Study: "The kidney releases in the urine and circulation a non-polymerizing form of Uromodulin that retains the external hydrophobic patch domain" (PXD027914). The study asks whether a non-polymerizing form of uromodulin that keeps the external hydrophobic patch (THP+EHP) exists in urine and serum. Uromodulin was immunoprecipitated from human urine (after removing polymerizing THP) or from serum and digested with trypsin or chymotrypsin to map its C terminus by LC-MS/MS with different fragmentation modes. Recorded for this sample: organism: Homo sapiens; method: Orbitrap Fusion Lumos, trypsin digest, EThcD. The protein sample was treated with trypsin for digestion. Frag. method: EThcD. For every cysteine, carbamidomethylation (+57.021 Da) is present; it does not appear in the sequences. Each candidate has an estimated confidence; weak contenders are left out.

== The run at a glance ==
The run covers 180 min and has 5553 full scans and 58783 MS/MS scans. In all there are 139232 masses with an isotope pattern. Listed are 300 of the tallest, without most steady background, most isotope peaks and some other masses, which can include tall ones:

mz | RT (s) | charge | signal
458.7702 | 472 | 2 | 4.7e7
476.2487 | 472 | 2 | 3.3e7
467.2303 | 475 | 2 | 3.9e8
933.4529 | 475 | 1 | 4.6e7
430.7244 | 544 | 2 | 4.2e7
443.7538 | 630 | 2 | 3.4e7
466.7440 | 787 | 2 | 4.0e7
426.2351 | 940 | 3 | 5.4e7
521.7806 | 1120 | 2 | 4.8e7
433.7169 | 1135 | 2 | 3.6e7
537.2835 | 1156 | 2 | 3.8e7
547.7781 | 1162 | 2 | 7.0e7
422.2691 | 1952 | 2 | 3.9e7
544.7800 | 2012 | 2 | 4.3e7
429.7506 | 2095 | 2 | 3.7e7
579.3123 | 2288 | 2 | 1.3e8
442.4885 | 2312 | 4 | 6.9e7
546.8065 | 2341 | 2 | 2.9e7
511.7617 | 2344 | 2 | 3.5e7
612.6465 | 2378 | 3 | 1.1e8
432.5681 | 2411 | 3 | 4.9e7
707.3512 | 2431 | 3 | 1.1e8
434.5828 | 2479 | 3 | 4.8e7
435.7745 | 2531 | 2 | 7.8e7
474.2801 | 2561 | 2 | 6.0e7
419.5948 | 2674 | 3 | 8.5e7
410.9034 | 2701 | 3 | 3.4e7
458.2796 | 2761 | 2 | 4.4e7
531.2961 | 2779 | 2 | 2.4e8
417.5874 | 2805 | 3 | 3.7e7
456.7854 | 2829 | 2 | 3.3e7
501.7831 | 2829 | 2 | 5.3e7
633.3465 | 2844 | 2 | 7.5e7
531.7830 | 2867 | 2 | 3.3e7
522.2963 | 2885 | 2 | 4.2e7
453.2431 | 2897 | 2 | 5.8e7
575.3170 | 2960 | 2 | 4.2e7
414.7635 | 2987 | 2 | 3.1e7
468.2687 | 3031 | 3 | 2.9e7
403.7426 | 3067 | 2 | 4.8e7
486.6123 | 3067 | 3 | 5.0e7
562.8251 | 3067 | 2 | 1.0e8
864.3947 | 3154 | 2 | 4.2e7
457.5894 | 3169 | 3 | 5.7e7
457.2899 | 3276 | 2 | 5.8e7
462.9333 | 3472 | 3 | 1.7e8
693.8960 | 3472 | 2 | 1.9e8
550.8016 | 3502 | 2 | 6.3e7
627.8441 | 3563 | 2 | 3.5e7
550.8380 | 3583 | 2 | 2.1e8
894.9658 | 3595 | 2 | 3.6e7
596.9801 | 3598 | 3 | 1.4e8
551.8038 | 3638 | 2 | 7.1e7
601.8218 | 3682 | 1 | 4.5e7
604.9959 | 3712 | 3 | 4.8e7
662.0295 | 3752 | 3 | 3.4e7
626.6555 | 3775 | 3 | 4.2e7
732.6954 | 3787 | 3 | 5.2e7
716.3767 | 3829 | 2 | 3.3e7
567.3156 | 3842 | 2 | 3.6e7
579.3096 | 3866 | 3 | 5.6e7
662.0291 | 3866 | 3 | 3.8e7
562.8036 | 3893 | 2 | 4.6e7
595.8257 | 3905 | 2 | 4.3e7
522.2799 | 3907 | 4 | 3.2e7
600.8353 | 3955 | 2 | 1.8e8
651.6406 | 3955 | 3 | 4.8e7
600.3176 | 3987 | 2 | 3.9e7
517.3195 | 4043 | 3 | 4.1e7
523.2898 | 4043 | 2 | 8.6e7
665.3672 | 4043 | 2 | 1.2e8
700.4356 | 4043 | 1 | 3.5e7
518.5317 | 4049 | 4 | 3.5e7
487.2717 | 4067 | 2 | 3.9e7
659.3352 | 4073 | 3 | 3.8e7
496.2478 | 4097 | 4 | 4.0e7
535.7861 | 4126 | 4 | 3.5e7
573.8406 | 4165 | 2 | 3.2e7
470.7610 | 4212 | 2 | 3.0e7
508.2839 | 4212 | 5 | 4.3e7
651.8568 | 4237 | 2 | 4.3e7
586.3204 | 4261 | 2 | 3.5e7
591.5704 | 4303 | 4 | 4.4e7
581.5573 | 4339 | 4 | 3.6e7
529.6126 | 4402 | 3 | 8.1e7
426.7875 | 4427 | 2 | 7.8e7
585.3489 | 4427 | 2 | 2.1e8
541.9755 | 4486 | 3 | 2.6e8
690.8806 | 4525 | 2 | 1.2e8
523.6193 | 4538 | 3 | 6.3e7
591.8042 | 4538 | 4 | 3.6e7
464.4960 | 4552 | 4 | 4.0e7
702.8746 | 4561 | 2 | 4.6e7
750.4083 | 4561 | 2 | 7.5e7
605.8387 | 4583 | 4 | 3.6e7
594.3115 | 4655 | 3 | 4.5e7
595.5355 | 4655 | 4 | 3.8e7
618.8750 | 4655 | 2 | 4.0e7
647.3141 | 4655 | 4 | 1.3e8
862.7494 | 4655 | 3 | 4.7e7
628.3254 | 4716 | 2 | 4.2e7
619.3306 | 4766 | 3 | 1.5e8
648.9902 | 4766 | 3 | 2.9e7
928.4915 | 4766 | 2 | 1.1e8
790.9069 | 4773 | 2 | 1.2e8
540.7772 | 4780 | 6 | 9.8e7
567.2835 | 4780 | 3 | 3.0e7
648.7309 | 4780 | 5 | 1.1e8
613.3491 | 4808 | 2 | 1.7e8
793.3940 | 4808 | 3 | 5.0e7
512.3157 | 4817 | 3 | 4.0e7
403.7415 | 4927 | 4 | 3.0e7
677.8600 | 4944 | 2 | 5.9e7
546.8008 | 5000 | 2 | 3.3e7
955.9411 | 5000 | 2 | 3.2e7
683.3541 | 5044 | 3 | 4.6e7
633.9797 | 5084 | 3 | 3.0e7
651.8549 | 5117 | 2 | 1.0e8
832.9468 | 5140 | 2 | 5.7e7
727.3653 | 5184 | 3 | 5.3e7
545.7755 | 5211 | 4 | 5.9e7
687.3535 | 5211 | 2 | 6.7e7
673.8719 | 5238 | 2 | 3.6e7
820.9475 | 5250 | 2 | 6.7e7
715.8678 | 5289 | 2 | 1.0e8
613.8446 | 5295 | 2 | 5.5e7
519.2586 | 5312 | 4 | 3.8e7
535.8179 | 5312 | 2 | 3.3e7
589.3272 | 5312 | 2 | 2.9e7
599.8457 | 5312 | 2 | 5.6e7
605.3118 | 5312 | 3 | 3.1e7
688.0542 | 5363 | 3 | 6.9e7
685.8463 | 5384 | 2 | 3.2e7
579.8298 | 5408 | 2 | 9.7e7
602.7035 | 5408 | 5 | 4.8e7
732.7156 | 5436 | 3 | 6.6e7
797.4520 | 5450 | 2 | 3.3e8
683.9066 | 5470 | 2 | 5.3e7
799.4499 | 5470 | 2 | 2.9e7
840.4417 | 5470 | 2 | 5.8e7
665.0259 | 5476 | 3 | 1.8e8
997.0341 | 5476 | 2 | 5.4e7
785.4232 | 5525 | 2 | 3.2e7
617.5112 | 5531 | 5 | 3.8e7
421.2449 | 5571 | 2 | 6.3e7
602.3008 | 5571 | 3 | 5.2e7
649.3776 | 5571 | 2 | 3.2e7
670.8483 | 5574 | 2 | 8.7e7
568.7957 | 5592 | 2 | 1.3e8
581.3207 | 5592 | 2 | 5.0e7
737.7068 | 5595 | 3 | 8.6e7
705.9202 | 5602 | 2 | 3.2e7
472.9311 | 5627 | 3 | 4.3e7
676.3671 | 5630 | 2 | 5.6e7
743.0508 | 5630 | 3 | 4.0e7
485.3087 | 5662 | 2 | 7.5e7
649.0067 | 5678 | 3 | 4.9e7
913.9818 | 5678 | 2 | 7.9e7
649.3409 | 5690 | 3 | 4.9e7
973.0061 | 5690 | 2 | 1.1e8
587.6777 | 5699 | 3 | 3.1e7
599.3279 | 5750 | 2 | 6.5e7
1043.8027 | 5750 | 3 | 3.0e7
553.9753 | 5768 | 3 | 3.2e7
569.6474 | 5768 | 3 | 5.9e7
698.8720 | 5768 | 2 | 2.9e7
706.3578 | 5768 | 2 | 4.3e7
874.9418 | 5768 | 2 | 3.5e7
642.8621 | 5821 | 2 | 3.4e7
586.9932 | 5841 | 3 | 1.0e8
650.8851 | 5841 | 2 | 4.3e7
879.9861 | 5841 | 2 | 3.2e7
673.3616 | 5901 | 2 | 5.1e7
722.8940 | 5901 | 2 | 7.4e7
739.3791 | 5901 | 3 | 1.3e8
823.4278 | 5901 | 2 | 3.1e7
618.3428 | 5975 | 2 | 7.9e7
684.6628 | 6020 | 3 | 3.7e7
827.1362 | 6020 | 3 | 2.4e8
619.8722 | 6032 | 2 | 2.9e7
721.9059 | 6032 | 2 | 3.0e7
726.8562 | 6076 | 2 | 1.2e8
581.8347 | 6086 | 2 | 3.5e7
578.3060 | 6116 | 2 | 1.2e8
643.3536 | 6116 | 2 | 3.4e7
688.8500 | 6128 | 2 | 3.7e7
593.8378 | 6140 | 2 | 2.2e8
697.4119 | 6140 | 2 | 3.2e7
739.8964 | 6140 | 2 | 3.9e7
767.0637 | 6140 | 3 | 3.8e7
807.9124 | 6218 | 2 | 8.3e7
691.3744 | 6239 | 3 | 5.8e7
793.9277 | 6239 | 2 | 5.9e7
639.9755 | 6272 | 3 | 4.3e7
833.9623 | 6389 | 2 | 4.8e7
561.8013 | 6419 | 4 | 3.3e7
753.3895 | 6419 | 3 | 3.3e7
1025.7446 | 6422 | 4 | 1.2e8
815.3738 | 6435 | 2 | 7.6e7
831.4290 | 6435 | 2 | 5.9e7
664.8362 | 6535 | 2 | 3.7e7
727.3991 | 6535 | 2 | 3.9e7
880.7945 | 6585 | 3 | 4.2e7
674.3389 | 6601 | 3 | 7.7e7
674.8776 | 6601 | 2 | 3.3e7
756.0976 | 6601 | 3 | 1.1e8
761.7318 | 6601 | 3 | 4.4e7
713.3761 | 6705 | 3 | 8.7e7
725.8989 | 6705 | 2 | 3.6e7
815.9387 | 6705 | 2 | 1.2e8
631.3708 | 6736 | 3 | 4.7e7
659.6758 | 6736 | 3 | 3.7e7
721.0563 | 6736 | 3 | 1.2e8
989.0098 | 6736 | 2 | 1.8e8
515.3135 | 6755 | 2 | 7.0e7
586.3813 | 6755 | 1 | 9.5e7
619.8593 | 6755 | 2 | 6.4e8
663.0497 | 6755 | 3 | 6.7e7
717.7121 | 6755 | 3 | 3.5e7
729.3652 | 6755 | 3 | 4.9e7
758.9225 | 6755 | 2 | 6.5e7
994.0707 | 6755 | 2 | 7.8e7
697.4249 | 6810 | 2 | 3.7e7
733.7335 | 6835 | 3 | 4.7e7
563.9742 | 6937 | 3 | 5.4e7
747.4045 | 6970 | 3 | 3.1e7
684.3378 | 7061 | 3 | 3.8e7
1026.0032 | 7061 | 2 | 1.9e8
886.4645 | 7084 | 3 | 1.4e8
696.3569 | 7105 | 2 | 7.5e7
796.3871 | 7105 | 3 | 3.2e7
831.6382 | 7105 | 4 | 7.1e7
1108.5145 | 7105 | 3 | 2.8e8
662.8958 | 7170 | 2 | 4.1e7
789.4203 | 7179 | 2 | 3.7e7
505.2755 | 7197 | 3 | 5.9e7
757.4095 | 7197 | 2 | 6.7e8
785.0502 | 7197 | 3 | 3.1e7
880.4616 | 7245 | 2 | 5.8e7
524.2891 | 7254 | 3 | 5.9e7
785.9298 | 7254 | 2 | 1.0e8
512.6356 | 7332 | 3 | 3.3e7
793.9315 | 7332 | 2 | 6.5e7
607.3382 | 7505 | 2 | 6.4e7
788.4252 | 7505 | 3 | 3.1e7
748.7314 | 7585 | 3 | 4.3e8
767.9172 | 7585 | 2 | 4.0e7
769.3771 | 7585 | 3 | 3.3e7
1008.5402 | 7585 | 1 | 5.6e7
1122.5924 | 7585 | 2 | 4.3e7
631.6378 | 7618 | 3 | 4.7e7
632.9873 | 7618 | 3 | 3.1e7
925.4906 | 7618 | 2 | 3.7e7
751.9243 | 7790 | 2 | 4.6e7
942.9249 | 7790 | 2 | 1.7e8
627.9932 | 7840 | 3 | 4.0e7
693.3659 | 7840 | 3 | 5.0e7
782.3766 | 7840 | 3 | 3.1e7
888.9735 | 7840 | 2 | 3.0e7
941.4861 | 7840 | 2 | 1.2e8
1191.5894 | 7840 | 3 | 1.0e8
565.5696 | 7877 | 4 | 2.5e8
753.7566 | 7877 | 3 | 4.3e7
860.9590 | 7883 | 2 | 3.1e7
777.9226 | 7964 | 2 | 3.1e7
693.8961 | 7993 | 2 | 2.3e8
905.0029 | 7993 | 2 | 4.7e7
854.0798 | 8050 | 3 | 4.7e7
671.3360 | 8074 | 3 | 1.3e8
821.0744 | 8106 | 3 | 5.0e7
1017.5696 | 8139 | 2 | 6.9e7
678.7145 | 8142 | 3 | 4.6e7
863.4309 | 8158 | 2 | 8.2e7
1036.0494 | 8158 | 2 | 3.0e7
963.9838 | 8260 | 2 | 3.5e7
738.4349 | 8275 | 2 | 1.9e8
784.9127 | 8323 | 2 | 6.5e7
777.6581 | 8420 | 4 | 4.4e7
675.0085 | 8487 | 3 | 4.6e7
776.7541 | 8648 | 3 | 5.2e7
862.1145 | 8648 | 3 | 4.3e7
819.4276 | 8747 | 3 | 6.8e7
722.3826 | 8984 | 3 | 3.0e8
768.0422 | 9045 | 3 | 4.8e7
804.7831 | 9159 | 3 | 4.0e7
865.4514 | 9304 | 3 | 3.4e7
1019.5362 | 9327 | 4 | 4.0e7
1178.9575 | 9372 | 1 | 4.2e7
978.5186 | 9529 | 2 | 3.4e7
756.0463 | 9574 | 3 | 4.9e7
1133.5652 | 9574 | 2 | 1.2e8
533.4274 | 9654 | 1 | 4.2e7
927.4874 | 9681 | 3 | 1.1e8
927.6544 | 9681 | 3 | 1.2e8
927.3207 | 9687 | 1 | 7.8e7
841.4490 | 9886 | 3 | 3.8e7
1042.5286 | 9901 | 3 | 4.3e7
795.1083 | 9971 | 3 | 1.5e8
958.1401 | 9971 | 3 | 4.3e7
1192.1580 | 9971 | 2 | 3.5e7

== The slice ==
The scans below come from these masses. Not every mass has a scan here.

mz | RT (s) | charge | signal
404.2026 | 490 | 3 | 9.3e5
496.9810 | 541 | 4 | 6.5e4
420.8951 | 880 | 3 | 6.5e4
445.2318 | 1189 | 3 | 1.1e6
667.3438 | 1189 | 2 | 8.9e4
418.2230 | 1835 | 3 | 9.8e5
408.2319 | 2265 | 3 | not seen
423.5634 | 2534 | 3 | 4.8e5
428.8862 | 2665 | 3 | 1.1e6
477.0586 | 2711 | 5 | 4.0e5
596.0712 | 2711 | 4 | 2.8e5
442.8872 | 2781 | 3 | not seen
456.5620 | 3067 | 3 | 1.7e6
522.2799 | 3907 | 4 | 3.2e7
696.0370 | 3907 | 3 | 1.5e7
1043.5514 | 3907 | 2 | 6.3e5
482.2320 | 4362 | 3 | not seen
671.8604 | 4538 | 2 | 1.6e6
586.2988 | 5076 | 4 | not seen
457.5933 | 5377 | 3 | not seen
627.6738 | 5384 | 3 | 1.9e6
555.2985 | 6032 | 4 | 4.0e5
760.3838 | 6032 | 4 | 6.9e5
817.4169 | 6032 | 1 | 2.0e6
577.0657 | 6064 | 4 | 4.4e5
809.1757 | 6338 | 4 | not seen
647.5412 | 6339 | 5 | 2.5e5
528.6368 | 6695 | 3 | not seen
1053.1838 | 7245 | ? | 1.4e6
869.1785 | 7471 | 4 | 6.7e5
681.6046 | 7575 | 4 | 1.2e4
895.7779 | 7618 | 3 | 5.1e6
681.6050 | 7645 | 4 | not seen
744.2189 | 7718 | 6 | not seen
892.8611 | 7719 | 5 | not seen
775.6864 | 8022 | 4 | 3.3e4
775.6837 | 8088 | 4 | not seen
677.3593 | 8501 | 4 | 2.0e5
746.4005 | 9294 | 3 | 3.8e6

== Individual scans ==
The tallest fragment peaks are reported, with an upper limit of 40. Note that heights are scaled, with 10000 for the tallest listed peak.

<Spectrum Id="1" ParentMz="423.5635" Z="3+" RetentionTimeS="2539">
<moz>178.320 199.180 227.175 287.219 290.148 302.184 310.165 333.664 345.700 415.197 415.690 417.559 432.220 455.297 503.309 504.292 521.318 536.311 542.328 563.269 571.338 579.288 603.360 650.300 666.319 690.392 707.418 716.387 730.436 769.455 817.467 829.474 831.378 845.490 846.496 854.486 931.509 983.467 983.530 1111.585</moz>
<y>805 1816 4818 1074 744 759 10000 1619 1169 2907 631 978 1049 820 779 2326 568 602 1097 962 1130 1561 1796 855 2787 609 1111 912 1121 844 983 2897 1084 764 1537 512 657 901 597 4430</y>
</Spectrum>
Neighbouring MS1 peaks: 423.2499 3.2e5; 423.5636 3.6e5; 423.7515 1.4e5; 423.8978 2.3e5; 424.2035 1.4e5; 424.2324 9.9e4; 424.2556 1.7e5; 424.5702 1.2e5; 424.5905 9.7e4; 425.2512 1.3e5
Proposed sequence: RIAYVSFEQR
Estimated confidence: 99%
Alternative assignments: none
Ions assigned: 1111.585 c9; 415.197 y3-NH3; 666.319 y5; 504.292 b4; 603.360 b5; 333.664 y5++; 579.288 y4; 345.700 b6++; 707.418 c6; 287.219 c2; 432.220 y3; 417.559 p-H2O+++; 563.269 z4; 983.467 z8; 650.300 z5; 302.184 b5++; 290.148 y4++; 690.392 b6; 983.530 c8; 521.318 c4; 854.486 c7

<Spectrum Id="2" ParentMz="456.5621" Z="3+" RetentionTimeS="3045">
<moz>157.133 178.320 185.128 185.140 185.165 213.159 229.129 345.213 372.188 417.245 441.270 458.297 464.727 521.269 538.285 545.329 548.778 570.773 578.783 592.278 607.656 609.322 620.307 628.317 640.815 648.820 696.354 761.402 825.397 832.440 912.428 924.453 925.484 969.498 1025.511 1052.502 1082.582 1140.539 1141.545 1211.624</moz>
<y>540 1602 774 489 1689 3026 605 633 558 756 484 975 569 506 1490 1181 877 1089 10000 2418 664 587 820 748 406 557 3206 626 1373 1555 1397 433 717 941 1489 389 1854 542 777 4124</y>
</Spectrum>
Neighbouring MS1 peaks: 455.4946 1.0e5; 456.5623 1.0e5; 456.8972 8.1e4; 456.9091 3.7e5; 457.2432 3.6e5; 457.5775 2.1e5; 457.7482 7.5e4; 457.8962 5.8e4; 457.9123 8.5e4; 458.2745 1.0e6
Proposed sequence: ALDAAHAAADAWGK
Estimated confidence: 90%
Alternative assignments: none
Ions assigned: 592.278 y12++; 185.128 b2; 648.820 y13++; 157.133 a2; 924.453 c10; 640.815 z13++; 1052.502 z11

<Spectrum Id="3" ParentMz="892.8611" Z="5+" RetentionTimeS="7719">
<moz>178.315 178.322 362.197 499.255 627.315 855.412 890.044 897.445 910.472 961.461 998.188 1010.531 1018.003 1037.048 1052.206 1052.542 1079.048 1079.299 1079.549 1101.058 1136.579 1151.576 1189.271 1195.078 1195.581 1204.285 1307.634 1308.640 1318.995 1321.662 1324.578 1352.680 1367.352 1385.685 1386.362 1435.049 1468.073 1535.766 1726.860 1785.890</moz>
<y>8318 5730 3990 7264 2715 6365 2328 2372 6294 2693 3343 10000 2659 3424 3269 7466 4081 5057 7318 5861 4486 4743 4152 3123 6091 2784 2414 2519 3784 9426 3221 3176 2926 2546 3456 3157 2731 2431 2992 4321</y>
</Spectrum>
Proposed sequence: MRGHQAAQLDPLGLWKRPAPADLSINHYGLTNADLDTTFR
Estimated confidence: 90%
Alternative assignments: none
Ions assigned: 1010.531 c9; 1321.662 z24++; 1052.542 c28+++ isotope; 499.255 c4; 1195.581 z22++ isotope; 362.197 c3; 1386.362 z38+++; 1052.206 c28+++; 1435.049 c39+++; 1195.078 z22++; 1367.352 z37+++; 1204.285 c33+++; 627.315 c5; 961.461 z17++; 1018.003 z18++; 1385.685 z25++; 1308.640 z12+H; 1307.634 z12; 897.445 c8

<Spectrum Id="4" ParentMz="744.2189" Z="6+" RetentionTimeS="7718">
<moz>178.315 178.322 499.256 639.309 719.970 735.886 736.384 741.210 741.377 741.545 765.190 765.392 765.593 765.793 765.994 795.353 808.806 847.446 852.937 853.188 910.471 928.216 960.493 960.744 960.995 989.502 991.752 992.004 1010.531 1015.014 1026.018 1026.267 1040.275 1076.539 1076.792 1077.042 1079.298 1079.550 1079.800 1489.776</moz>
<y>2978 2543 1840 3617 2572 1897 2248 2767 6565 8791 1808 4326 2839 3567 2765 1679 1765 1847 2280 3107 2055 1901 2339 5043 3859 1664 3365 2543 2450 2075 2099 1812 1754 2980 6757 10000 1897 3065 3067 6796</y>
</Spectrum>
Proposed sequence: MRGHQAAQLDPLGLWKRPAPADLSINHYGLTNADLDTTFR
Estimated confidence: 60%
Alternative assignments: anything else, probability 40%
Ions assigned: 741.545 p-NH3^6 isotope; 741.377 p-NH3^6; 639.309 y5; 741.210 p-H2O^6; 1010.531 c9; 736.384 z6; 1026.018 y18++; 735.886 b14-H2O++; 499.256 c4

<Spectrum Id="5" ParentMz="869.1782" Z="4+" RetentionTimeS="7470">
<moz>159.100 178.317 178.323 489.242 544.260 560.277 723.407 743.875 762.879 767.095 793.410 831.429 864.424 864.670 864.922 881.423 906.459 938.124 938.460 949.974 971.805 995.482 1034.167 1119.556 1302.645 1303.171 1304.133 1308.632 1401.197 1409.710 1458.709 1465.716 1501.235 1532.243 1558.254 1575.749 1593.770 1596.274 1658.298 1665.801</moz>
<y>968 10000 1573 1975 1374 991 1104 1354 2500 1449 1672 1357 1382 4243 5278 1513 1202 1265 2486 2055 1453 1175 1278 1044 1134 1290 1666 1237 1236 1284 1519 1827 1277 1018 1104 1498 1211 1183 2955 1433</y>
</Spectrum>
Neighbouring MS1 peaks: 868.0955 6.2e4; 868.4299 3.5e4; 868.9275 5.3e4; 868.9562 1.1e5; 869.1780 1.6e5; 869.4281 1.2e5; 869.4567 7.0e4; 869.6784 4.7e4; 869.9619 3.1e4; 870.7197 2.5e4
Proposed sequence: QHQFDKVEMVQVVEPSTSMQALEGLTANAER with an M+1 precursor
Estimated confidence: 90%
Alternative assignments: none
Ions assigned: 864.922 p-NH3++++ isotope; 864.670 p-NH3++++; 1658.298 c30++; 938.460 b25+++ isotope; 949.974 c16++; 489.242 y4; 1465.716 c26++; 793.410 c13++; 1458.709 z27++; 881.423 b23+++; 1575.749 z15; 971.805 b26+++; 864.424 p-H2O++++; 544.260 z5; 831.429 y8; 743.875 c12++; 1501.235 c27++; 938.124 b25+++; 1401.197 z26++; 1593.770 c29++; 906.459 c15++; 1596.274 z29++; 995.482 b27+++; 1558.254 c28++; 1532.243 z28++; 560.277 y5; 159.100 z1

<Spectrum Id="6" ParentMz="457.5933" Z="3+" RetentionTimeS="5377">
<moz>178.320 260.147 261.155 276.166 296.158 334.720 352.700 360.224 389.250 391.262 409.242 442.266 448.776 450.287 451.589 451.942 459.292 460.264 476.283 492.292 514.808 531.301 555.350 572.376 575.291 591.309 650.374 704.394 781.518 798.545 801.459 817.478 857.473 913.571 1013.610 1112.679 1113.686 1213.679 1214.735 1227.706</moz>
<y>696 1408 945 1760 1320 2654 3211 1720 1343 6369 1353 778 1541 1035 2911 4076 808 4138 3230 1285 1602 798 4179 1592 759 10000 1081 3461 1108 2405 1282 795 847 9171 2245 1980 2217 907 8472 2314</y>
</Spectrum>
Proposed sequence: ENVEALIADLKR
Estimated confidence: 90%
Alternative assignments: none
Ions assigned: 451.589 p-H2O+++; 514.808 y9++; 450.287 y8++; 1213.679 c11; 857.473 c8
Likely co-fragmented peptide: KDVVILLDSITR [z=3] - 276.166 y2; 389.250 y3; 442.266 b4; 476.283 y4; 555.350 b5; 591.309 y5; 704.394 y6; 781.518 b7; 817.478 y7

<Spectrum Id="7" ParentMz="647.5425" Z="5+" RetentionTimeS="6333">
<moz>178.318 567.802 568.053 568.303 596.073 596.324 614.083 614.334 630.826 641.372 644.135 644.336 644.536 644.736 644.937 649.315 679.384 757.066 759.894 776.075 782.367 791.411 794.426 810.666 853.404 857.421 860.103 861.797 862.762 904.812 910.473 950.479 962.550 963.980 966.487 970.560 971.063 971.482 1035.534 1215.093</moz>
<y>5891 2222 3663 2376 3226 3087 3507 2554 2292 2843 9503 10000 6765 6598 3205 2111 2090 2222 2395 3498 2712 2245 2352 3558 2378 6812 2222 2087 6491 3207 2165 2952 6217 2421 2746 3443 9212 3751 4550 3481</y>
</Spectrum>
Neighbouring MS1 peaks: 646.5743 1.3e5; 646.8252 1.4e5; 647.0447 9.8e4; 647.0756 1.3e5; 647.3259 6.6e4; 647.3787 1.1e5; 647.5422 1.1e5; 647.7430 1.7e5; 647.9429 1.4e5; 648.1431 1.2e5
Proposed sequence: QQIVTADHNVHKEQILNWLLANETYQK
Estimated confidence: 90%
Alternative assignments: none
Ions assigned: 644.336 p-NH3^5 isotope; 644.135 p-NH3^5; 644.536 p-NH3^5 2nd isotope; 644.736 p-NH3^5 3rd isotope; 1035.534 c26+++; 904.812 c23+++; 966.487 y8; 782.367 y6; 853.404 y7; 794.426 b20+++; 630.826 c11++; 910.473 c8; 861.797 c22+++

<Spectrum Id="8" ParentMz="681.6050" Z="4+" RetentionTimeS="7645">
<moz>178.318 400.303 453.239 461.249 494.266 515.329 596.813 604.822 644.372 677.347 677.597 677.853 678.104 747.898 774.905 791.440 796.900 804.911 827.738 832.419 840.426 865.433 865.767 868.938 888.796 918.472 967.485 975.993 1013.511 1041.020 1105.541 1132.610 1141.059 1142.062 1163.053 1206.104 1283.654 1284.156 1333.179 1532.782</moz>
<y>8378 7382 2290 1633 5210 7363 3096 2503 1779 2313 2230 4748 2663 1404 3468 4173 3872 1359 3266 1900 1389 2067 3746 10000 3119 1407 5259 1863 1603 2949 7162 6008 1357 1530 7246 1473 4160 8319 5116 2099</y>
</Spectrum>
Proposed sequence: ILRDEFNVGADVWSVTSFNELRR
Estimated confidence: 99%
Alternative assignments: none
Ions assigned: 868.938 y15++; 1284.156 c22++ isotope; 400.303 c3; 515.329 c4; 1163.053 z20++; 1105.541 z19++; 1132.610 c10; 967.485 z17++; 494.266 b8++; 677.853 p-NH3++++ 2nd isotope; 791.440 c6; 1283.654 c22++; 796.900 z13++; 865.767 z22+++ isotope; 827.738 z21+++; 596.813 z10++; 1041.020 z18++; 678.104 p-NH3++++ 3rd isotope; 604.822 y10++; 677.347 p-NH3++++; 677.597 p-NH3++++ isotope; 1532.782 c13; 865.433 z22+++; 832.419 z14++; 644.372 c5; 461.249 y7++; 918.472 y16++; 840.426 y14++; 804.911 y13++

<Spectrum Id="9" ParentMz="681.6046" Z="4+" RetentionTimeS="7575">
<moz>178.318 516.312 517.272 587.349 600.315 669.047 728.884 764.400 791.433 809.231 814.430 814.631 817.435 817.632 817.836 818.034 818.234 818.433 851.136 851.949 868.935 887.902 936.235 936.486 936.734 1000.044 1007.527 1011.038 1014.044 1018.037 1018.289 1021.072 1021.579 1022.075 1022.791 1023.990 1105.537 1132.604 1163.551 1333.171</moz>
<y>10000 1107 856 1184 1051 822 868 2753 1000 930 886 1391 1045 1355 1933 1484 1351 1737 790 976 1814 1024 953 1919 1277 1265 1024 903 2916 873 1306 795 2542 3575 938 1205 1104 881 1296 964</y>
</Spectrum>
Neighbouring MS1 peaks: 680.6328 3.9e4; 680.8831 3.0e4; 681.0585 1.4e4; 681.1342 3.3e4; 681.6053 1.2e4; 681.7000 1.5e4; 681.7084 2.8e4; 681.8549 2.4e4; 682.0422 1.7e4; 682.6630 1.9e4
The same precursor as scan 8. Recurring here: that scan's c6, c10, y15++ and z19++.
Proposed sequence: ILRDEFNVGADVWSVTSFNELRR
Estimated confidence: 60%
Alternative assignments: anything else, probability 40%
Ions assigned: 868.935 y15++; 818.433 z6; 1105.537 z19++; 817.435 y6-NH3; 1007.527 z8+H; 791.433 c6; 1132.604 c10

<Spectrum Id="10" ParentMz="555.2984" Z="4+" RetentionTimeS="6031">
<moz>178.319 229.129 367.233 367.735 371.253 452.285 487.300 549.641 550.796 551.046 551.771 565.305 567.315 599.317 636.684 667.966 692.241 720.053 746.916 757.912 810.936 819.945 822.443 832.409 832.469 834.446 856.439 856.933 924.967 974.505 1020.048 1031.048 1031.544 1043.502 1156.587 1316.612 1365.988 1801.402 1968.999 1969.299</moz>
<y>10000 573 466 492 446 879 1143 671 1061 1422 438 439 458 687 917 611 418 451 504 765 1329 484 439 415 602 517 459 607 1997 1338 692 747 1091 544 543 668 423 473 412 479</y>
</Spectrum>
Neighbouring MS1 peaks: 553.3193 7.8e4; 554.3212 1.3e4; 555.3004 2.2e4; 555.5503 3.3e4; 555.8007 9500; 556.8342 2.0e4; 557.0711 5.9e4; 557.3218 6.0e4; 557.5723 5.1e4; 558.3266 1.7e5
Proposed sequence: YFTIGEVSELCAVKPHVLR
Estimated confidence: 99%
Alternative assignments: none
Ions assigned: 924.967 c16++; 551.046 p-NH3++++; 974.505 c17++; 810.936 z14++; 1031.544 c18++ isotope; 550.796 p-H2O++++; 636.684 y17+++; 452.285 z8++; 1031.048 c18++; 1020.048 z18++; 599.317 c5; 1316.612 c11; 856.933 c15++ isotope; 1043.502 c9; 1156.587 c10; 367.233 z6++; 856.439 c15++; 371.253 z3; 565.305 y15+++

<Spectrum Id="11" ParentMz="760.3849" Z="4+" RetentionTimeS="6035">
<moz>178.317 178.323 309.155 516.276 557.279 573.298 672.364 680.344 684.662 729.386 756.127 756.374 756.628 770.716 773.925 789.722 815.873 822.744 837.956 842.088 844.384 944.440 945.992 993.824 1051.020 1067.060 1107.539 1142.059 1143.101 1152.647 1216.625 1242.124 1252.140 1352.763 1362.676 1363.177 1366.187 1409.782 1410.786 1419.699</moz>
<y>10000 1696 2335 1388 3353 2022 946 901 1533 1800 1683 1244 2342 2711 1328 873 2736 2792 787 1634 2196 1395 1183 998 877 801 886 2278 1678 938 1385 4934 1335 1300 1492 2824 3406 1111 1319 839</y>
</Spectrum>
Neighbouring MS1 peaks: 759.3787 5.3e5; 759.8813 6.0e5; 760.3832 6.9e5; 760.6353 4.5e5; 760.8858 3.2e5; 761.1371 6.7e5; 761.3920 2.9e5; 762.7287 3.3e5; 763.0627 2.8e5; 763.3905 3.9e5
Proposed sequence: YQMPAYHLQATDGHGVTLVNIGVGPSNAK
Estimated confidence: 99%
Alternative assignments: none
Ions assigned: 1242.124 c23++; 1366.187 z27++; 557.279 z6; 1363.177 c26++ isotope; 822.744 b23+++; 815.873 c14++; 770.716 b21+++; 756.628 p-NH3++++ 2nd isotope; 309.155 c2; 844.384 c15++; 573.298 y6; 729.386 y8; 756.127 p-NH3++++; 1143.101 y23++; 1362.676 c26++; 944.440 c17++; 516.276 y5; 1216.625 z24++; 1252.140 z25++; 773.925 z16++; 1410.786 z15+H; 1352.763 z14; 756.374 p-NH3++++ isotope; 945.992 z20++; 1409.782 z15; 672.364 y7; 1152.647 z12; 1107.539 c20++; 789.722 b22+++; 1419.699 c27++

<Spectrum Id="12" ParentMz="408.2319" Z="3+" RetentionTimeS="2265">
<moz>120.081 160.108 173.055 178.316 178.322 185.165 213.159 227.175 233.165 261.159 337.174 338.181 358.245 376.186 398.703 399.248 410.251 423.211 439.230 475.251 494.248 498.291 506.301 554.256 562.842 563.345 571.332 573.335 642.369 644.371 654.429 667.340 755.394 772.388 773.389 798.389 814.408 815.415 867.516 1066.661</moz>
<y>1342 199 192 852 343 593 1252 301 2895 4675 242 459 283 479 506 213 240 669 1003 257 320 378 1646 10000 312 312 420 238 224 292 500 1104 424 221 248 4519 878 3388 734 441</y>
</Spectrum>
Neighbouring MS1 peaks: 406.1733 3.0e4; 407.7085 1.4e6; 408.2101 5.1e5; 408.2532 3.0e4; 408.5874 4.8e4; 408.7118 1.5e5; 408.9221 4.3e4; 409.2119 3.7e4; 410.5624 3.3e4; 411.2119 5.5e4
Proposed sequence: AAHILIEVNDK
Estimated confidence: 90%
Alternative assignments: none
Ions assigned: 376.186 y3; 475.251 y4; 410.251 c4; 160.108 c2

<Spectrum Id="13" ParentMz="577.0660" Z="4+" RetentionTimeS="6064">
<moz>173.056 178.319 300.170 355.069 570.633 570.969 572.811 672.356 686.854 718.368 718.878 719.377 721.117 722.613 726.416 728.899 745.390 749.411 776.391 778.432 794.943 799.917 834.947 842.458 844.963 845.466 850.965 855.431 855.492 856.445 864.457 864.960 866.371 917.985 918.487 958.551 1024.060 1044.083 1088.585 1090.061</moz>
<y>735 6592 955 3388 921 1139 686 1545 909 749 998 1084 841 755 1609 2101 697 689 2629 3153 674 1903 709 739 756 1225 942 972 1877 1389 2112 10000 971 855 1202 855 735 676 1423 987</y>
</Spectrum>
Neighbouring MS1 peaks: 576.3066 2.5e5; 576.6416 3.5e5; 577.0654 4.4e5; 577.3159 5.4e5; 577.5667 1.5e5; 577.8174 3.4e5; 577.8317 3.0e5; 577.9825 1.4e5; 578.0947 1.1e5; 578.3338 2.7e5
Proposed sequence: SDNGLITHENKPIDLVALVEK
Estimated confidence: 99%
Alternative assignments: none
Ions assigned: 776.391 c14++; 726.416 z13++; 1088.585 c20++; 845.466 z15++; 918.487 c17++ isotope; 719.377 c13++ isotope; 718.878 c13++; 855.431 c8; 917.985 c17++; 958.551 z17++; 844.963 y15-NH3++; 718.368 c7; 1024.060 c19++; 572.811 p-NH3++++; 1044.083 z19++; 794.943 z14++

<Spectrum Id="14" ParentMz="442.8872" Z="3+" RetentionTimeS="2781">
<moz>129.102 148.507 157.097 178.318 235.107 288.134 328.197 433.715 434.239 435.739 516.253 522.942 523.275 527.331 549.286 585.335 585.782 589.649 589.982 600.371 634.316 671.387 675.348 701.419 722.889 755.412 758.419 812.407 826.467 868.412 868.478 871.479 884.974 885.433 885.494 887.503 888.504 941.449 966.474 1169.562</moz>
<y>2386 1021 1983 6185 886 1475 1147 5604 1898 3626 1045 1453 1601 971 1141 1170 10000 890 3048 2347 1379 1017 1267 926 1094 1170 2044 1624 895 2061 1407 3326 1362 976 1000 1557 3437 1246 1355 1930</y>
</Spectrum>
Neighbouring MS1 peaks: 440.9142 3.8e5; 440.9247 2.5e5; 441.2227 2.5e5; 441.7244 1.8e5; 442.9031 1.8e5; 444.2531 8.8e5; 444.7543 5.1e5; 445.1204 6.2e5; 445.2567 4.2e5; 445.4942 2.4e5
Proposed sequence: GVGMDVVHEEVR
Estimated confidence: 99%
Alternative assignments: none
Ions assigned: 585.782 y10++; 129.102 a2; 157.097 b2; 1169.562 c11; 434.239 y7++; 812.407 c8; 966.474 z8; 675.348 c7; 941.449 c9; 516.253 z4

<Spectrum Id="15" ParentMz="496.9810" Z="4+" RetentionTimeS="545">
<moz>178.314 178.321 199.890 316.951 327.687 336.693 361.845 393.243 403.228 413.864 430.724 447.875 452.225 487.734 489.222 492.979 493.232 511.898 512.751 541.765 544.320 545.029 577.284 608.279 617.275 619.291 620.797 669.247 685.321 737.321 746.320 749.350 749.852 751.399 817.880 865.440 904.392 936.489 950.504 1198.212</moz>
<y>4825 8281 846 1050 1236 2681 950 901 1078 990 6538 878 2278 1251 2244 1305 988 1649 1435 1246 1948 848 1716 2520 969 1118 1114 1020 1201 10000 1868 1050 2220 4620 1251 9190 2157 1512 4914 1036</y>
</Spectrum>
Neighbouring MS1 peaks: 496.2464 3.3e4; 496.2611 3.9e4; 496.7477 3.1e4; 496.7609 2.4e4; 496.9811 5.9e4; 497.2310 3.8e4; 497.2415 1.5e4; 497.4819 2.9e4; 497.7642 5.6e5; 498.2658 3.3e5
Proposed sequence: YGNHQESAQHVNPAPAHQ
Estimated confidence: 90%
Alternative assignments: none
Ions assigned: 452.225 y4; 489.222 c4; 904.392 c8; 746.320 c6; 577.284 z11++; 511.898 b14+++; 817.880 z15++; 541.765 z10++; 685.321 z13++; 619.291 c17+++; 620.797 z12++; 749.350 z14++; 617.275 c5

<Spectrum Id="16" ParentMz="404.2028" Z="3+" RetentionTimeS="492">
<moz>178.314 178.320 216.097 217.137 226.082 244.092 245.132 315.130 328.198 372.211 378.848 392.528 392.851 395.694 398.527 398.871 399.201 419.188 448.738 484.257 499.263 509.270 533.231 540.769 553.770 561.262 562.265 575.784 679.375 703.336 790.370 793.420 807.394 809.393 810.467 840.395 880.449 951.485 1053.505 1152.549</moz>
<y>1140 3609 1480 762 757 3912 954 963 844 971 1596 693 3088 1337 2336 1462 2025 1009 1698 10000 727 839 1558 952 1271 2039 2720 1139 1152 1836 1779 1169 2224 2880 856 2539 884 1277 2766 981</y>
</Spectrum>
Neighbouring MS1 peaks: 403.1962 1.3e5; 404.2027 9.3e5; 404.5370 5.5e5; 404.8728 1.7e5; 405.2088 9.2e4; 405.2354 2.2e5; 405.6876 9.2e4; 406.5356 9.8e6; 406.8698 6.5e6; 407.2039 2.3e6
Proposed sequence: NEASNGLHNVR
Estimated confidence: 99%
Alternative assignments: none
Ions assigned: 484.257 y9++; 244.092 b2; 1053.505 c10; 840.395 c8; 398.527 p-NH3+++; 703.336 c7; 448.738 y8++; 533.231 c5; 216.097 a2; 951.485 z9; 793.420 z7; 679.375 z6; 419.188 c4; 372.211 z3; 315.130 b3; 540.769 z10++; 880.449 z8; 509.270 z4; 226.082 b2-H2O

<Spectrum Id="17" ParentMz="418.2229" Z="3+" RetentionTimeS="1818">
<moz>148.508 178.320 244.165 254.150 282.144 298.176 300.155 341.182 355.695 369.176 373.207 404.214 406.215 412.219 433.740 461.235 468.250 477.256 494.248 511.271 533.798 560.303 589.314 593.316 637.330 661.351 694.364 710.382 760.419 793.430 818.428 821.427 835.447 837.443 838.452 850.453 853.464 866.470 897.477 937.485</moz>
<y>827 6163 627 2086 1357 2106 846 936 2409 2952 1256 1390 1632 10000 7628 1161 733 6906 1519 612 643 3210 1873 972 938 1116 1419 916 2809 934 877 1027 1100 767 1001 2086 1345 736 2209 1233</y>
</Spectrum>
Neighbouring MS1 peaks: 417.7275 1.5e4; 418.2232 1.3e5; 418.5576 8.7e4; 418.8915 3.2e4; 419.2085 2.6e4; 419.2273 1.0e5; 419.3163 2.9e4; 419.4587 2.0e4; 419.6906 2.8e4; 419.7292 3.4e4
Proposed sequence: EGISGVTVHEPK
Estimated confidence: 75%
Alternative assignments: EGLSGVTVHEPK, probability 25%
Leucine and isoleucine cannot be told apart here.
Ions assigned for the leading candidate: 412.219 p-H2O+++; 433.740 y8++; 477.256 y9++; 560.303 c6; 369.176 b4-H2O; 760.419 c8; 355.695 y6++; 897.477 c9; 850.453 z8; 494.248 z4; 694.364 z6; 404.214 c4; 282.144 b3-H2O; 373.207 y3; 937.485 z9; 461.235 c5; 661.351 c7; 593.316 z5; 793.430 z7; 710.382 y6; 300.155 b3; 866.470 y8; 468.250 y9-H2O++; 533.798 y10++; 244.165 y2

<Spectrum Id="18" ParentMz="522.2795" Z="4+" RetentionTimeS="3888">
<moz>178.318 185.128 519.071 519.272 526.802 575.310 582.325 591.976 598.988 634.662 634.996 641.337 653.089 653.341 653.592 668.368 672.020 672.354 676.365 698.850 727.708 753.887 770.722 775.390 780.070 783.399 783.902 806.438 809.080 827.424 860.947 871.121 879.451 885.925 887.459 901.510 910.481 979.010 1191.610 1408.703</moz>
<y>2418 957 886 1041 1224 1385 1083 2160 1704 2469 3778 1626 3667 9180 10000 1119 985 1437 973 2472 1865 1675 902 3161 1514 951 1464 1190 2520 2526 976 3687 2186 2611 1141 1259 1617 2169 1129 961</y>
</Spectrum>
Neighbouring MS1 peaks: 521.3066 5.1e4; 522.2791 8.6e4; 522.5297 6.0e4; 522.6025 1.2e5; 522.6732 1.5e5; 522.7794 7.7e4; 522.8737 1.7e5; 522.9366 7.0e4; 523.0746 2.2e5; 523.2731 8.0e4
Proposed sequence: ALQYVVDNDRDSLTIVHK
Estimated confidence: 99%
Alternative assignments: none
Ions assigned: 634.996 y16+++ isotope; 698.850 z12++; 634.662 y16+++; 879.451 z15++; 979.010 c17++; 591.976 y15+++; 753.887 c13++; 641.337 z11++; 910.481 c16++; 672.354 y17+++; 526.802 z9++; 806.438 c7; 887.459 y15++; 1191.610 c10; 860.947 c15++; 185.128 b2

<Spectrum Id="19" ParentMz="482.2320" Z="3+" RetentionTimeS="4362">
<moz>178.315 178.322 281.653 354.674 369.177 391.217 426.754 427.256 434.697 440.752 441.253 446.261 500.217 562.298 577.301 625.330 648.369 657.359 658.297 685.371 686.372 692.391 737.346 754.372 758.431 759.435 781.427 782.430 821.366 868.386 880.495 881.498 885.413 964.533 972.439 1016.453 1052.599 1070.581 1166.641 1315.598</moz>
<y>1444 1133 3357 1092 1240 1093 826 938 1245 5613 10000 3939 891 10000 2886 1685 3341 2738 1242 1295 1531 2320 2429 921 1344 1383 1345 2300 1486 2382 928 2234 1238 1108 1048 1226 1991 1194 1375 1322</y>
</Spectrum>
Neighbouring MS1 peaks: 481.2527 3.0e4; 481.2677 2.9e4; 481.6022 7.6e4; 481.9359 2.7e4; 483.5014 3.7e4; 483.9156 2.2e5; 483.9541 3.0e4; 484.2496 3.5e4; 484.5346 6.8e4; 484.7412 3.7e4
Proposed sequence: LHIDEEMMGEIK
Estimated confidence: 90%
Alternative assignments: none
Ions assigned: 446.261 y4; 577.301 y5; 737.346 b6; 868.386 b7; 625.330 c5; 821.366 z7; 1315.598 c11; 434.697 b7++; 369.177 b6++; 885.413 c7; 1016.453 c8; 354.674 y6++; 754.372 c6; 500.217 b8++

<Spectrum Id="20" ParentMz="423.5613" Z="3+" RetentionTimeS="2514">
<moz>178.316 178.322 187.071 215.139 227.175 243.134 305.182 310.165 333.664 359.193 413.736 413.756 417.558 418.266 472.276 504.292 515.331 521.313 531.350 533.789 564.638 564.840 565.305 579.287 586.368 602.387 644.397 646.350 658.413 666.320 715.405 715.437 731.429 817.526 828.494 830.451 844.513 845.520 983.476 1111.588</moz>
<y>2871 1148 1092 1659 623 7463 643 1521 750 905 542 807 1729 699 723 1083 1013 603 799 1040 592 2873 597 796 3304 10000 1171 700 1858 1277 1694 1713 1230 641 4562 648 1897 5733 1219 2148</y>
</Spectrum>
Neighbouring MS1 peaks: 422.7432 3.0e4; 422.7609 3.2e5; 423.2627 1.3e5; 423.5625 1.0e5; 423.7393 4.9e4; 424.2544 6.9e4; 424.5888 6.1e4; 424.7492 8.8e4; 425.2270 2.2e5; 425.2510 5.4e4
Same precursor as scan 1 and at about the same time. The peaks in common include scan 1's b4, c4, c9, y4, y5, y5++ and z8.
Proposed sequence: RIAYVSFEQR
Estimated confidence: 90%
Alternative assignments: none
Ions assigned: 1111.588 c9; 417.558 p-H2O+++; 666.320 y5; 983.476 z8; 504.292 b4; 579.287 y4; 333.664 y5++; 521.313 c4

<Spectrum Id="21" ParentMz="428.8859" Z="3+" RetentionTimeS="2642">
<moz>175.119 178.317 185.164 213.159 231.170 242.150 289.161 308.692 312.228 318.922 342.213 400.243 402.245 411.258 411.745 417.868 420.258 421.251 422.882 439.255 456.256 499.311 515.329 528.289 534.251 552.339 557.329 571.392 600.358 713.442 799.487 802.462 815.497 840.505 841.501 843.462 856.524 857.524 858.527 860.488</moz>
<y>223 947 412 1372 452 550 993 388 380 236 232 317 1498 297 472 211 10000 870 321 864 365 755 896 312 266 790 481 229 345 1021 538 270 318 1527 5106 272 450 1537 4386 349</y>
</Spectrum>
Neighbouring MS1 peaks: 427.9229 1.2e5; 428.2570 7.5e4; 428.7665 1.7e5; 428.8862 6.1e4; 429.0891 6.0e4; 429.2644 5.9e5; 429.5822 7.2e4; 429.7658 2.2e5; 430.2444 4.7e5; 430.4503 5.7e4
Proposed sequence: NDTVSEIIEHK
Estimated confidence: 60%
Alternative assignments: anything else, probability 40%
Ions assigned: 422.882 p-H2O+++; 528.289 y9++; 534.251 c5

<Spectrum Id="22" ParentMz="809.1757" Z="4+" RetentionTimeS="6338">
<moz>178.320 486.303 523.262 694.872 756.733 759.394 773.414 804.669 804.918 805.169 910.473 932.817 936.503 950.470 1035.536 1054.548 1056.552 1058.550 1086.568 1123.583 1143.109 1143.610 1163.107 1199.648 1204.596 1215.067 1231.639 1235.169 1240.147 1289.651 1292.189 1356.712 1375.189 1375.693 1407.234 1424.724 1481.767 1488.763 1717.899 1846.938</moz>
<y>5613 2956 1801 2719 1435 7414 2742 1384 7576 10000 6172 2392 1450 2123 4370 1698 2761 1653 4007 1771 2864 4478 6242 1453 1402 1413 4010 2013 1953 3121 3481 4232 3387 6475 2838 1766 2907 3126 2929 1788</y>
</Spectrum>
Proposed sequence: QQIVTADHNVHKEQILNWLLANETYQK
Estimated confidence: 99%
Alternative assignments: none
Ions assigned: 805.169 p-NH3++++ isotope; 804.918 p-NH3++++; 759.394 c13++; 1375.693 z23++ isotope; 1163.107 z19++; 910.473 c8; 1143.610 c19++ isotope; 1035.536 c26+++; 1356.712 c23++; 1231.639 z20++; 1086.568 c18++; 1292.189 c22++; 1375.189 z23++; 1488.763 c25++; 486.303 c4; 1717.899 z14; 1143.109 c19++; 1407.234 c24++; 1056.552 z17++; 773.414 c7; 694.872 c12++; 932.817 b24+++; 950.470 z8; 1235.169 c21++; 523.262 z4; 1846.938 z15; 1123.583 c10; 1424.724 z24++; 1199.648 c20++; 936.503 c16++; 756.733 b19+++; 804.669 p-H2O++++

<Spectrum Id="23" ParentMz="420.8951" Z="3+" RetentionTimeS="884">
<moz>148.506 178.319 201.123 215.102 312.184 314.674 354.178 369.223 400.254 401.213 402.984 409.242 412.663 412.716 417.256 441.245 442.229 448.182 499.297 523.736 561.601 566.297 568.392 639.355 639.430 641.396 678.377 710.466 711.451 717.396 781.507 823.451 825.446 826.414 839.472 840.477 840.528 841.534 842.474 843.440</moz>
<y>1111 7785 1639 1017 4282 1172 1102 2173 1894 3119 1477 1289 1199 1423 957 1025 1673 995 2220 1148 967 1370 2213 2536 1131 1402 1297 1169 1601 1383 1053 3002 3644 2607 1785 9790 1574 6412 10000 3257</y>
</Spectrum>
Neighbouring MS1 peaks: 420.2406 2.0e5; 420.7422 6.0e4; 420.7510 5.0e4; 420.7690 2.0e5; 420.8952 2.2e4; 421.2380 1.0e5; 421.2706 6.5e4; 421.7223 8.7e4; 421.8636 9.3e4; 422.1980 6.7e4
Proposed sequence: unassigned

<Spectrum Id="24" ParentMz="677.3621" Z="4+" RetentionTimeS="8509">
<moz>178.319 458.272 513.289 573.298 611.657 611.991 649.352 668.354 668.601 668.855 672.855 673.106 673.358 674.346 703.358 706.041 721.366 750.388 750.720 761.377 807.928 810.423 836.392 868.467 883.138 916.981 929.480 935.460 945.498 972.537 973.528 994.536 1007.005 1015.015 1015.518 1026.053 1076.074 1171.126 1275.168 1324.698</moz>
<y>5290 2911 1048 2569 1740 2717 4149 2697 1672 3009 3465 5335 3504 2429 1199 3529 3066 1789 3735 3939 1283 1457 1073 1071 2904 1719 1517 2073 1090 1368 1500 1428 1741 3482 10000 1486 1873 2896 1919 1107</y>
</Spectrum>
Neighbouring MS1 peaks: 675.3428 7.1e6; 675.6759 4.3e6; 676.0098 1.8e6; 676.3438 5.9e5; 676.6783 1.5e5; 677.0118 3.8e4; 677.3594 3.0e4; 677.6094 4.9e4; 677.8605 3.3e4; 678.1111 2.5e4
Proposed sequence: none found

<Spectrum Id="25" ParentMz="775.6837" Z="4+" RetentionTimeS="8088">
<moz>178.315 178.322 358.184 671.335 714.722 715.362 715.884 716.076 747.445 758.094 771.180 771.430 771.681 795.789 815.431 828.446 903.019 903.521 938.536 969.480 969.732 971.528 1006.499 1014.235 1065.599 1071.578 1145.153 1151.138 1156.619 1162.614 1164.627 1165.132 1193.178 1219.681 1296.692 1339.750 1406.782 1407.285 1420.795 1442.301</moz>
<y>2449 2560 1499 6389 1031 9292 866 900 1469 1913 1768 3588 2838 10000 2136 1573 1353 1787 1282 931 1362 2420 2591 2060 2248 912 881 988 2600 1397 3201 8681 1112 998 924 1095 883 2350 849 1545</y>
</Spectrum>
Proposed sequence: YEILGAHGILPLKADPVALATQLPPDTASK
Estimated confidence: 90%
Alternative assignments: none
Ions assigned: 795.789 b23+++; 715.362 y7; 771.430 p-NH3++++; 771.681 p-NH3++++ isotope; 971.528 c9; 1407.285 c27++ isotope; 1065.599 z21++; 758.094 b22+++; 903.521 c17++ isotope; 771.180 p-H2O++++; 828.446 y8; 1442.301 c28++; 358.184 y7++; 747.445 c14++; 903.019 c17++; 938.536 c18++; 1193.178 b23++; 1339.750 z27++; 1296.692 z13; 716.076 y21+++; 1406.782 c27++; 1145.153 c22++

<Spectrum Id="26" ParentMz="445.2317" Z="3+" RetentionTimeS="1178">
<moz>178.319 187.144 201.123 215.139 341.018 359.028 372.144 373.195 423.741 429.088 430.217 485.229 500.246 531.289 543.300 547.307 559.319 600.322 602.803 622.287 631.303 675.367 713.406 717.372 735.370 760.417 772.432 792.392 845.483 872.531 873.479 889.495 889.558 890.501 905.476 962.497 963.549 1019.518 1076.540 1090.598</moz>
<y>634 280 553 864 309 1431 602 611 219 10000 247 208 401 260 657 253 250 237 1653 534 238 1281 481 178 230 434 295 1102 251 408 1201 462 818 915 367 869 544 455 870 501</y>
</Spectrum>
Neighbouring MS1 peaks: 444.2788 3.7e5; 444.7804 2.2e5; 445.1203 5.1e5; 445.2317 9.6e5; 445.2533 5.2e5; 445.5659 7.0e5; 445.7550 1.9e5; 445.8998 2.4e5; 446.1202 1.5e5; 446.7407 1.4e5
Proposed sequence: HCGLHLGLGGGQK
Estimated confidence: 99%
Alternative assignments: none
Ions assigned: 602.803 c12++; 792.392 c7; 1076.540 c11; 962.497 c9; 543.300 z6; 373.195 z4; 372.144 c3; 963.549 z10; 622.287 c5; 713.406 z8; 1019.518 c10; 905.476 c8; 559.319 y6; 430.217 z5; 600.322 z7; 735.370 c6; 485.229 c4

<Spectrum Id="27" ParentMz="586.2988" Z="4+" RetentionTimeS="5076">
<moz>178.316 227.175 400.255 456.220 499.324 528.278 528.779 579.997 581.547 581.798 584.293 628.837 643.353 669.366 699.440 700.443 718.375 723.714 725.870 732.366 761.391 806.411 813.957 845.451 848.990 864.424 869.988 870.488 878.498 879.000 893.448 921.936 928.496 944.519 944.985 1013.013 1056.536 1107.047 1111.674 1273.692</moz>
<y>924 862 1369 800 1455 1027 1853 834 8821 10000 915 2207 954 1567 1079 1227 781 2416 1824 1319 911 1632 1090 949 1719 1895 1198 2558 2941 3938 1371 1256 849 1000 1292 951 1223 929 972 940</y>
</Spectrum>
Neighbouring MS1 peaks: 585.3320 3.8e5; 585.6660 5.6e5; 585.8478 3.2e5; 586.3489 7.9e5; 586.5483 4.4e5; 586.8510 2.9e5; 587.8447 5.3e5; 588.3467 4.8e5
Proposed sequence: VDSHLYSGYKVPSNYDSLIGK
Estimated confidence: 90%
Alternative assignments: none
Ions assigned: 581.798 p-H2O++++; 864.424 c15++; 725.870 c13++; 806.411 z15++; 499.324 y5-H2O; 893.448 z8; 732.366 c6; 921.936 c16++; 1056.536 z19++; 1013.013 z18++; 1107.047 c20++; 584.293 c10++; 456.220 c4

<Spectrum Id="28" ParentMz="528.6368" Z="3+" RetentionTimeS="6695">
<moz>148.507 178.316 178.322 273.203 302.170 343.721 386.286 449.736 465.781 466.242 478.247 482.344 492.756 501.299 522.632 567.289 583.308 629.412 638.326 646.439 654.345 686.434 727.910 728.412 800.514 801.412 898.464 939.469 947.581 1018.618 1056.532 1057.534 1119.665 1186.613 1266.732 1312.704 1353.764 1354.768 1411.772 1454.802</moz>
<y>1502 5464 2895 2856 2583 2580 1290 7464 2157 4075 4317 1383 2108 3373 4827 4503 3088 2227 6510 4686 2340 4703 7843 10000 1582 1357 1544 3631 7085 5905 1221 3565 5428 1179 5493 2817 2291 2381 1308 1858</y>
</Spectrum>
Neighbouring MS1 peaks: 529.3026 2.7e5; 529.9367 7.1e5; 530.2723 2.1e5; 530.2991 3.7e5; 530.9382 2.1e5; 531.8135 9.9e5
Proposed sequence: RVILFGPFATFSTK
Estimated confidence: 99%
Alternative assignments: none
Ions assigned: 728.412 c13++ isotope; 727.910 c13++; 449.736 y8++; 947.581 c8; 638.326 z6; 1018.618 c9; 1266.732 c11; 1119.665 c10; 522.632 p-H2O+++; 686.434 b6; 646.439 c5; 567.289 z5; 478.247 y9++; 466.242 z4; 939.469 z9; 501.299 b9++; 583.308 y5; 273.203 c2; 1312.704 z12; 343.721 b6++; 1354.768 c12 isotope; 654.345 y6; 1353.764 c12; 629.412 b5; 465.781 b8++; 1454.802 c13; 800.514 c7; 898.464 y8; 482.344 b4; 801.412 y7; 1411.772 z13; 386.286 c3

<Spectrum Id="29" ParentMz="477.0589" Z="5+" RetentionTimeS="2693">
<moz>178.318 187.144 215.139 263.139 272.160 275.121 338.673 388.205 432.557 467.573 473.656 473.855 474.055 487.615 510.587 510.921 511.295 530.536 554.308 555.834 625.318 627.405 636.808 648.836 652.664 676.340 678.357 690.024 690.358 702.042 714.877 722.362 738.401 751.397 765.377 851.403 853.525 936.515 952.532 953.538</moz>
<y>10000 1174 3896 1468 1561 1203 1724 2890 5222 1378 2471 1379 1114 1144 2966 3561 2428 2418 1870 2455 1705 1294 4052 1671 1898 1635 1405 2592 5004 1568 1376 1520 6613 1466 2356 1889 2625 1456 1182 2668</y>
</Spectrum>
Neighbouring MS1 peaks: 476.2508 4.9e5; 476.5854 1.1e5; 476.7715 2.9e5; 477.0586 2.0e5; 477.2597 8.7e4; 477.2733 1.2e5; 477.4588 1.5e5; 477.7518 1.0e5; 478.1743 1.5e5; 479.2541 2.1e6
Proposed sequence: VYAAYHEAVNHKEQPTVILAK
Estimated confidence: 90%
Alternative assignments: none
Ions assigned: 690.358 c18+++ isotope; 636.808 c11++; 510.921 c13+++ isotope; 510.587 c13+++; 853.525 z8; 690.024 c18+++; 473.656 p-NH3^5; 555.834 z10++; 511.295 z14+++; 765.377 c13++; 851.403 c7; 554.308 z15+++; 722.362 c6; 263.139 b2; 751.397 c20+++; 473.855 p-NH3^5 isotope; 467.573 c12+++; 627.405 y6-NH3; 487.615 z13+++; 474.055 p-NH3^5 2nd isotope

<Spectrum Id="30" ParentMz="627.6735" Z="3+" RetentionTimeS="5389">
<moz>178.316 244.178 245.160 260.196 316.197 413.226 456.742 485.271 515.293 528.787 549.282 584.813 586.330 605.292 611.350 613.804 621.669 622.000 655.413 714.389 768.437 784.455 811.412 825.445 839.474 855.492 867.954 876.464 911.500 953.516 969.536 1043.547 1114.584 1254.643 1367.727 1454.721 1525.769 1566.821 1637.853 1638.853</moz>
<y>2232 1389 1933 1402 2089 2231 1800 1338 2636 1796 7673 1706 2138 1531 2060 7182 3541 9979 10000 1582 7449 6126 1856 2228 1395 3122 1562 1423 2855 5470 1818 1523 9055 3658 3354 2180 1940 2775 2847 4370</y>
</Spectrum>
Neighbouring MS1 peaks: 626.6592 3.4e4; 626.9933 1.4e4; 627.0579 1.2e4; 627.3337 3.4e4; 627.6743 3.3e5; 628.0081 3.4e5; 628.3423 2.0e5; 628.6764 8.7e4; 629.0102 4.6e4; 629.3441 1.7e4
Proposed sequence: EVAQALNVSNAEPNAILK
Estimated confidence: 90%
Alternative assignments: none
Ions assigned: 655.413 y6; 622.000 p-NH3+++; 1114.584 c11; 768.437 z7; 784.455 y7; 953.516 z9; 1638.853 c16; 621.669 p-H2O+++; 855.492 y8; 825.445 b8; 1454.721 c14; 1525.769 c15; 969.536 y9; 528.787 y10++; 1043.547 c10; 260.196 y2; 839.474 z8; 244.178 z2; 485.271 y9++

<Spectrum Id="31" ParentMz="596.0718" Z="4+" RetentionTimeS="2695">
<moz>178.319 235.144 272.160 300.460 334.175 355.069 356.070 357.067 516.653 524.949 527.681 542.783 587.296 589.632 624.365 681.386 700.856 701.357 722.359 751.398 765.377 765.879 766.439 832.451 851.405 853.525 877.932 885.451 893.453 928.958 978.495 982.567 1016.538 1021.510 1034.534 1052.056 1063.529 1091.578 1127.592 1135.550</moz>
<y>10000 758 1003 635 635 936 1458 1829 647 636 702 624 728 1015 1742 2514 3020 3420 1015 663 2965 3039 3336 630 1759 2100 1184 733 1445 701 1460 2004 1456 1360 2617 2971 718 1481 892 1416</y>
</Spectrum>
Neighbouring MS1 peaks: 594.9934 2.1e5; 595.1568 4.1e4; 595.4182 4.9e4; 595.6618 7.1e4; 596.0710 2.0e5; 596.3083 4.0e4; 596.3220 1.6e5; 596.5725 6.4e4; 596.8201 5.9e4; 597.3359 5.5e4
The same neutral mass as scan 29, at another charge and at about the same time. Shared peaks include scan 29's c6, c7, c13++, c20+++ and z8.
Proposed sequence: VYAAYHEAVNHKEQPTVILAK
Estimated confidence: 99%
Alternative assignments: none
Ions assigned: 701.357 c12++ isotope; 766.439 z14++; 765.879 c13++ isotope; 700.856 c12++; 1052.056 z19++; 765.377 c13++; 1034.534 c18++; 681.386 z12++; 853.525 z8; 982.567 z9; 851.405 c7; 624.365 z11++; 1016.538 z18++; 1135.550 c10; 1021.510 c9; 877.932 c15++; 722.359 c6; 235.144 a2; 751.398 c20+++; 334.175 b3

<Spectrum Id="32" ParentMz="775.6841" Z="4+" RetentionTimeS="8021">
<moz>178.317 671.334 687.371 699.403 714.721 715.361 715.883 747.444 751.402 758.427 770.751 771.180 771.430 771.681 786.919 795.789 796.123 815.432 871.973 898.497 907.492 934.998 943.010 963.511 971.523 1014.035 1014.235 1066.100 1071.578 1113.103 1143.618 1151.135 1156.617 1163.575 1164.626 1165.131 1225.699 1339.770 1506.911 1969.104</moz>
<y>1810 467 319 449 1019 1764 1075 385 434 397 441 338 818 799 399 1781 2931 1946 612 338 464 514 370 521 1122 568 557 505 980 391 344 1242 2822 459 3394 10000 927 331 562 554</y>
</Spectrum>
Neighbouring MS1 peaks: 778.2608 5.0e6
The same precursor as scan 25. The peaks in common include that scan's b23+++, c9, c14++, y7 and z27++.
Proposed sequence: YEILGAHGILPLKADPVALATQLPPDTASK
Estimated confidence: 60%
Alternative assignments: anything else, probability 40%
Ions assigned: 1164.626 b11; 796.123 b23+++ isotope; 795.789 b23+++; 715.361 y7; 971.523 c9; 771.430 p-NH3++++; 771.681 p-NH3++++ isotope; 747.444 c14++; 771.180 p-H2O++++; 1339.770 z27++

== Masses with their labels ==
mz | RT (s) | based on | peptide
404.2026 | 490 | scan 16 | NEASNGLHNVR
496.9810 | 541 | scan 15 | YGNHQESAQHVNPAPAHQ
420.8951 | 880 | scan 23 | unknown
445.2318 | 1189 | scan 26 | HCGLHLGLGGGQK
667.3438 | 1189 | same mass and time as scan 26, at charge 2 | HCGLHLGLGGGQK
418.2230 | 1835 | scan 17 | EGISGVTVHEPK (I or L uncertain)
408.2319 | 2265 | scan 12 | AAHILIEVNDK
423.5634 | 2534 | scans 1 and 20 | RIAYVSFEQR
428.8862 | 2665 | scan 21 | NDTVSEIIEHK (uncertain)
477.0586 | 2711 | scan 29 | VYAAYHEAVNHKEQPTVILAK
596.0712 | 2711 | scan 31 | VYAAYHEAVNHKEQPTVILAK
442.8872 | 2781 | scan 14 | GVGMDVVHEEVR
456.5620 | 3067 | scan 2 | ALDAAHAAADAWGK
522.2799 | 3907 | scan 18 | ALQYVVDNDRDSLTIVHK
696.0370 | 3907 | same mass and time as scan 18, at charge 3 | ALQYVVDNDRDSLTIVHK
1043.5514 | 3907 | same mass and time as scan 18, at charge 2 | ALQYVVDNDRDSLTIVHK
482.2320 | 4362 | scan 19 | LHIDEEMMGEIK
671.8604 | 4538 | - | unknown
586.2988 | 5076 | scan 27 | VDSHLYSGYKVPSNYDSLIGK
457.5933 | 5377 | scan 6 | ENVEALIADLKR
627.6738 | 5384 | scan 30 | EVAQALNVSNAEPNAILK
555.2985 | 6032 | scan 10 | YFTIGEVSELCAVKPHVLR
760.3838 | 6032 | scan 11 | YQMPAYHLQATDGHGVTLVNIGVGPSNAK
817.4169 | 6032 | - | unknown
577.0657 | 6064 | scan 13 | SDNGLITHENKPIDLVALVEK
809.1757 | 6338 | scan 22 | QQIVTADHNVHKEQILNWLLANETYQK
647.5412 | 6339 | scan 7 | QQIVTADHNVHKEQILNWLLANETYQK
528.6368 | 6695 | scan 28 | RVILFGPFATFSTK
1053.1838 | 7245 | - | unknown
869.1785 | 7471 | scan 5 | QHQFDKVEMVQVVEPSTSMQALEGLTANAER with an M+1 precursor
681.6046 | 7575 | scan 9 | ILRDEFNVGADVWSVTSFNELRR (uncertain)
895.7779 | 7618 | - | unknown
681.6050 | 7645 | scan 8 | ILRDEFNVGADVWSVTSFNELRR
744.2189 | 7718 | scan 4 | MRGHQAAQLDPLGLWKRPAPADLSINHYGLTNADLDTTFR (uncertain)
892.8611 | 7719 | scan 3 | MRGHQAAQLDPLGLWKRPAPADLSINHYGLTNADLDTTFR
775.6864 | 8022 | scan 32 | YEILGAHGILPLKADPVALATQLPPDTASK (uncertain)
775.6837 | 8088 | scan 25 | YEILGAHGILPLKADPVALATQLPPDTASK
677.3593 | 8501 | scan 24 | unknown
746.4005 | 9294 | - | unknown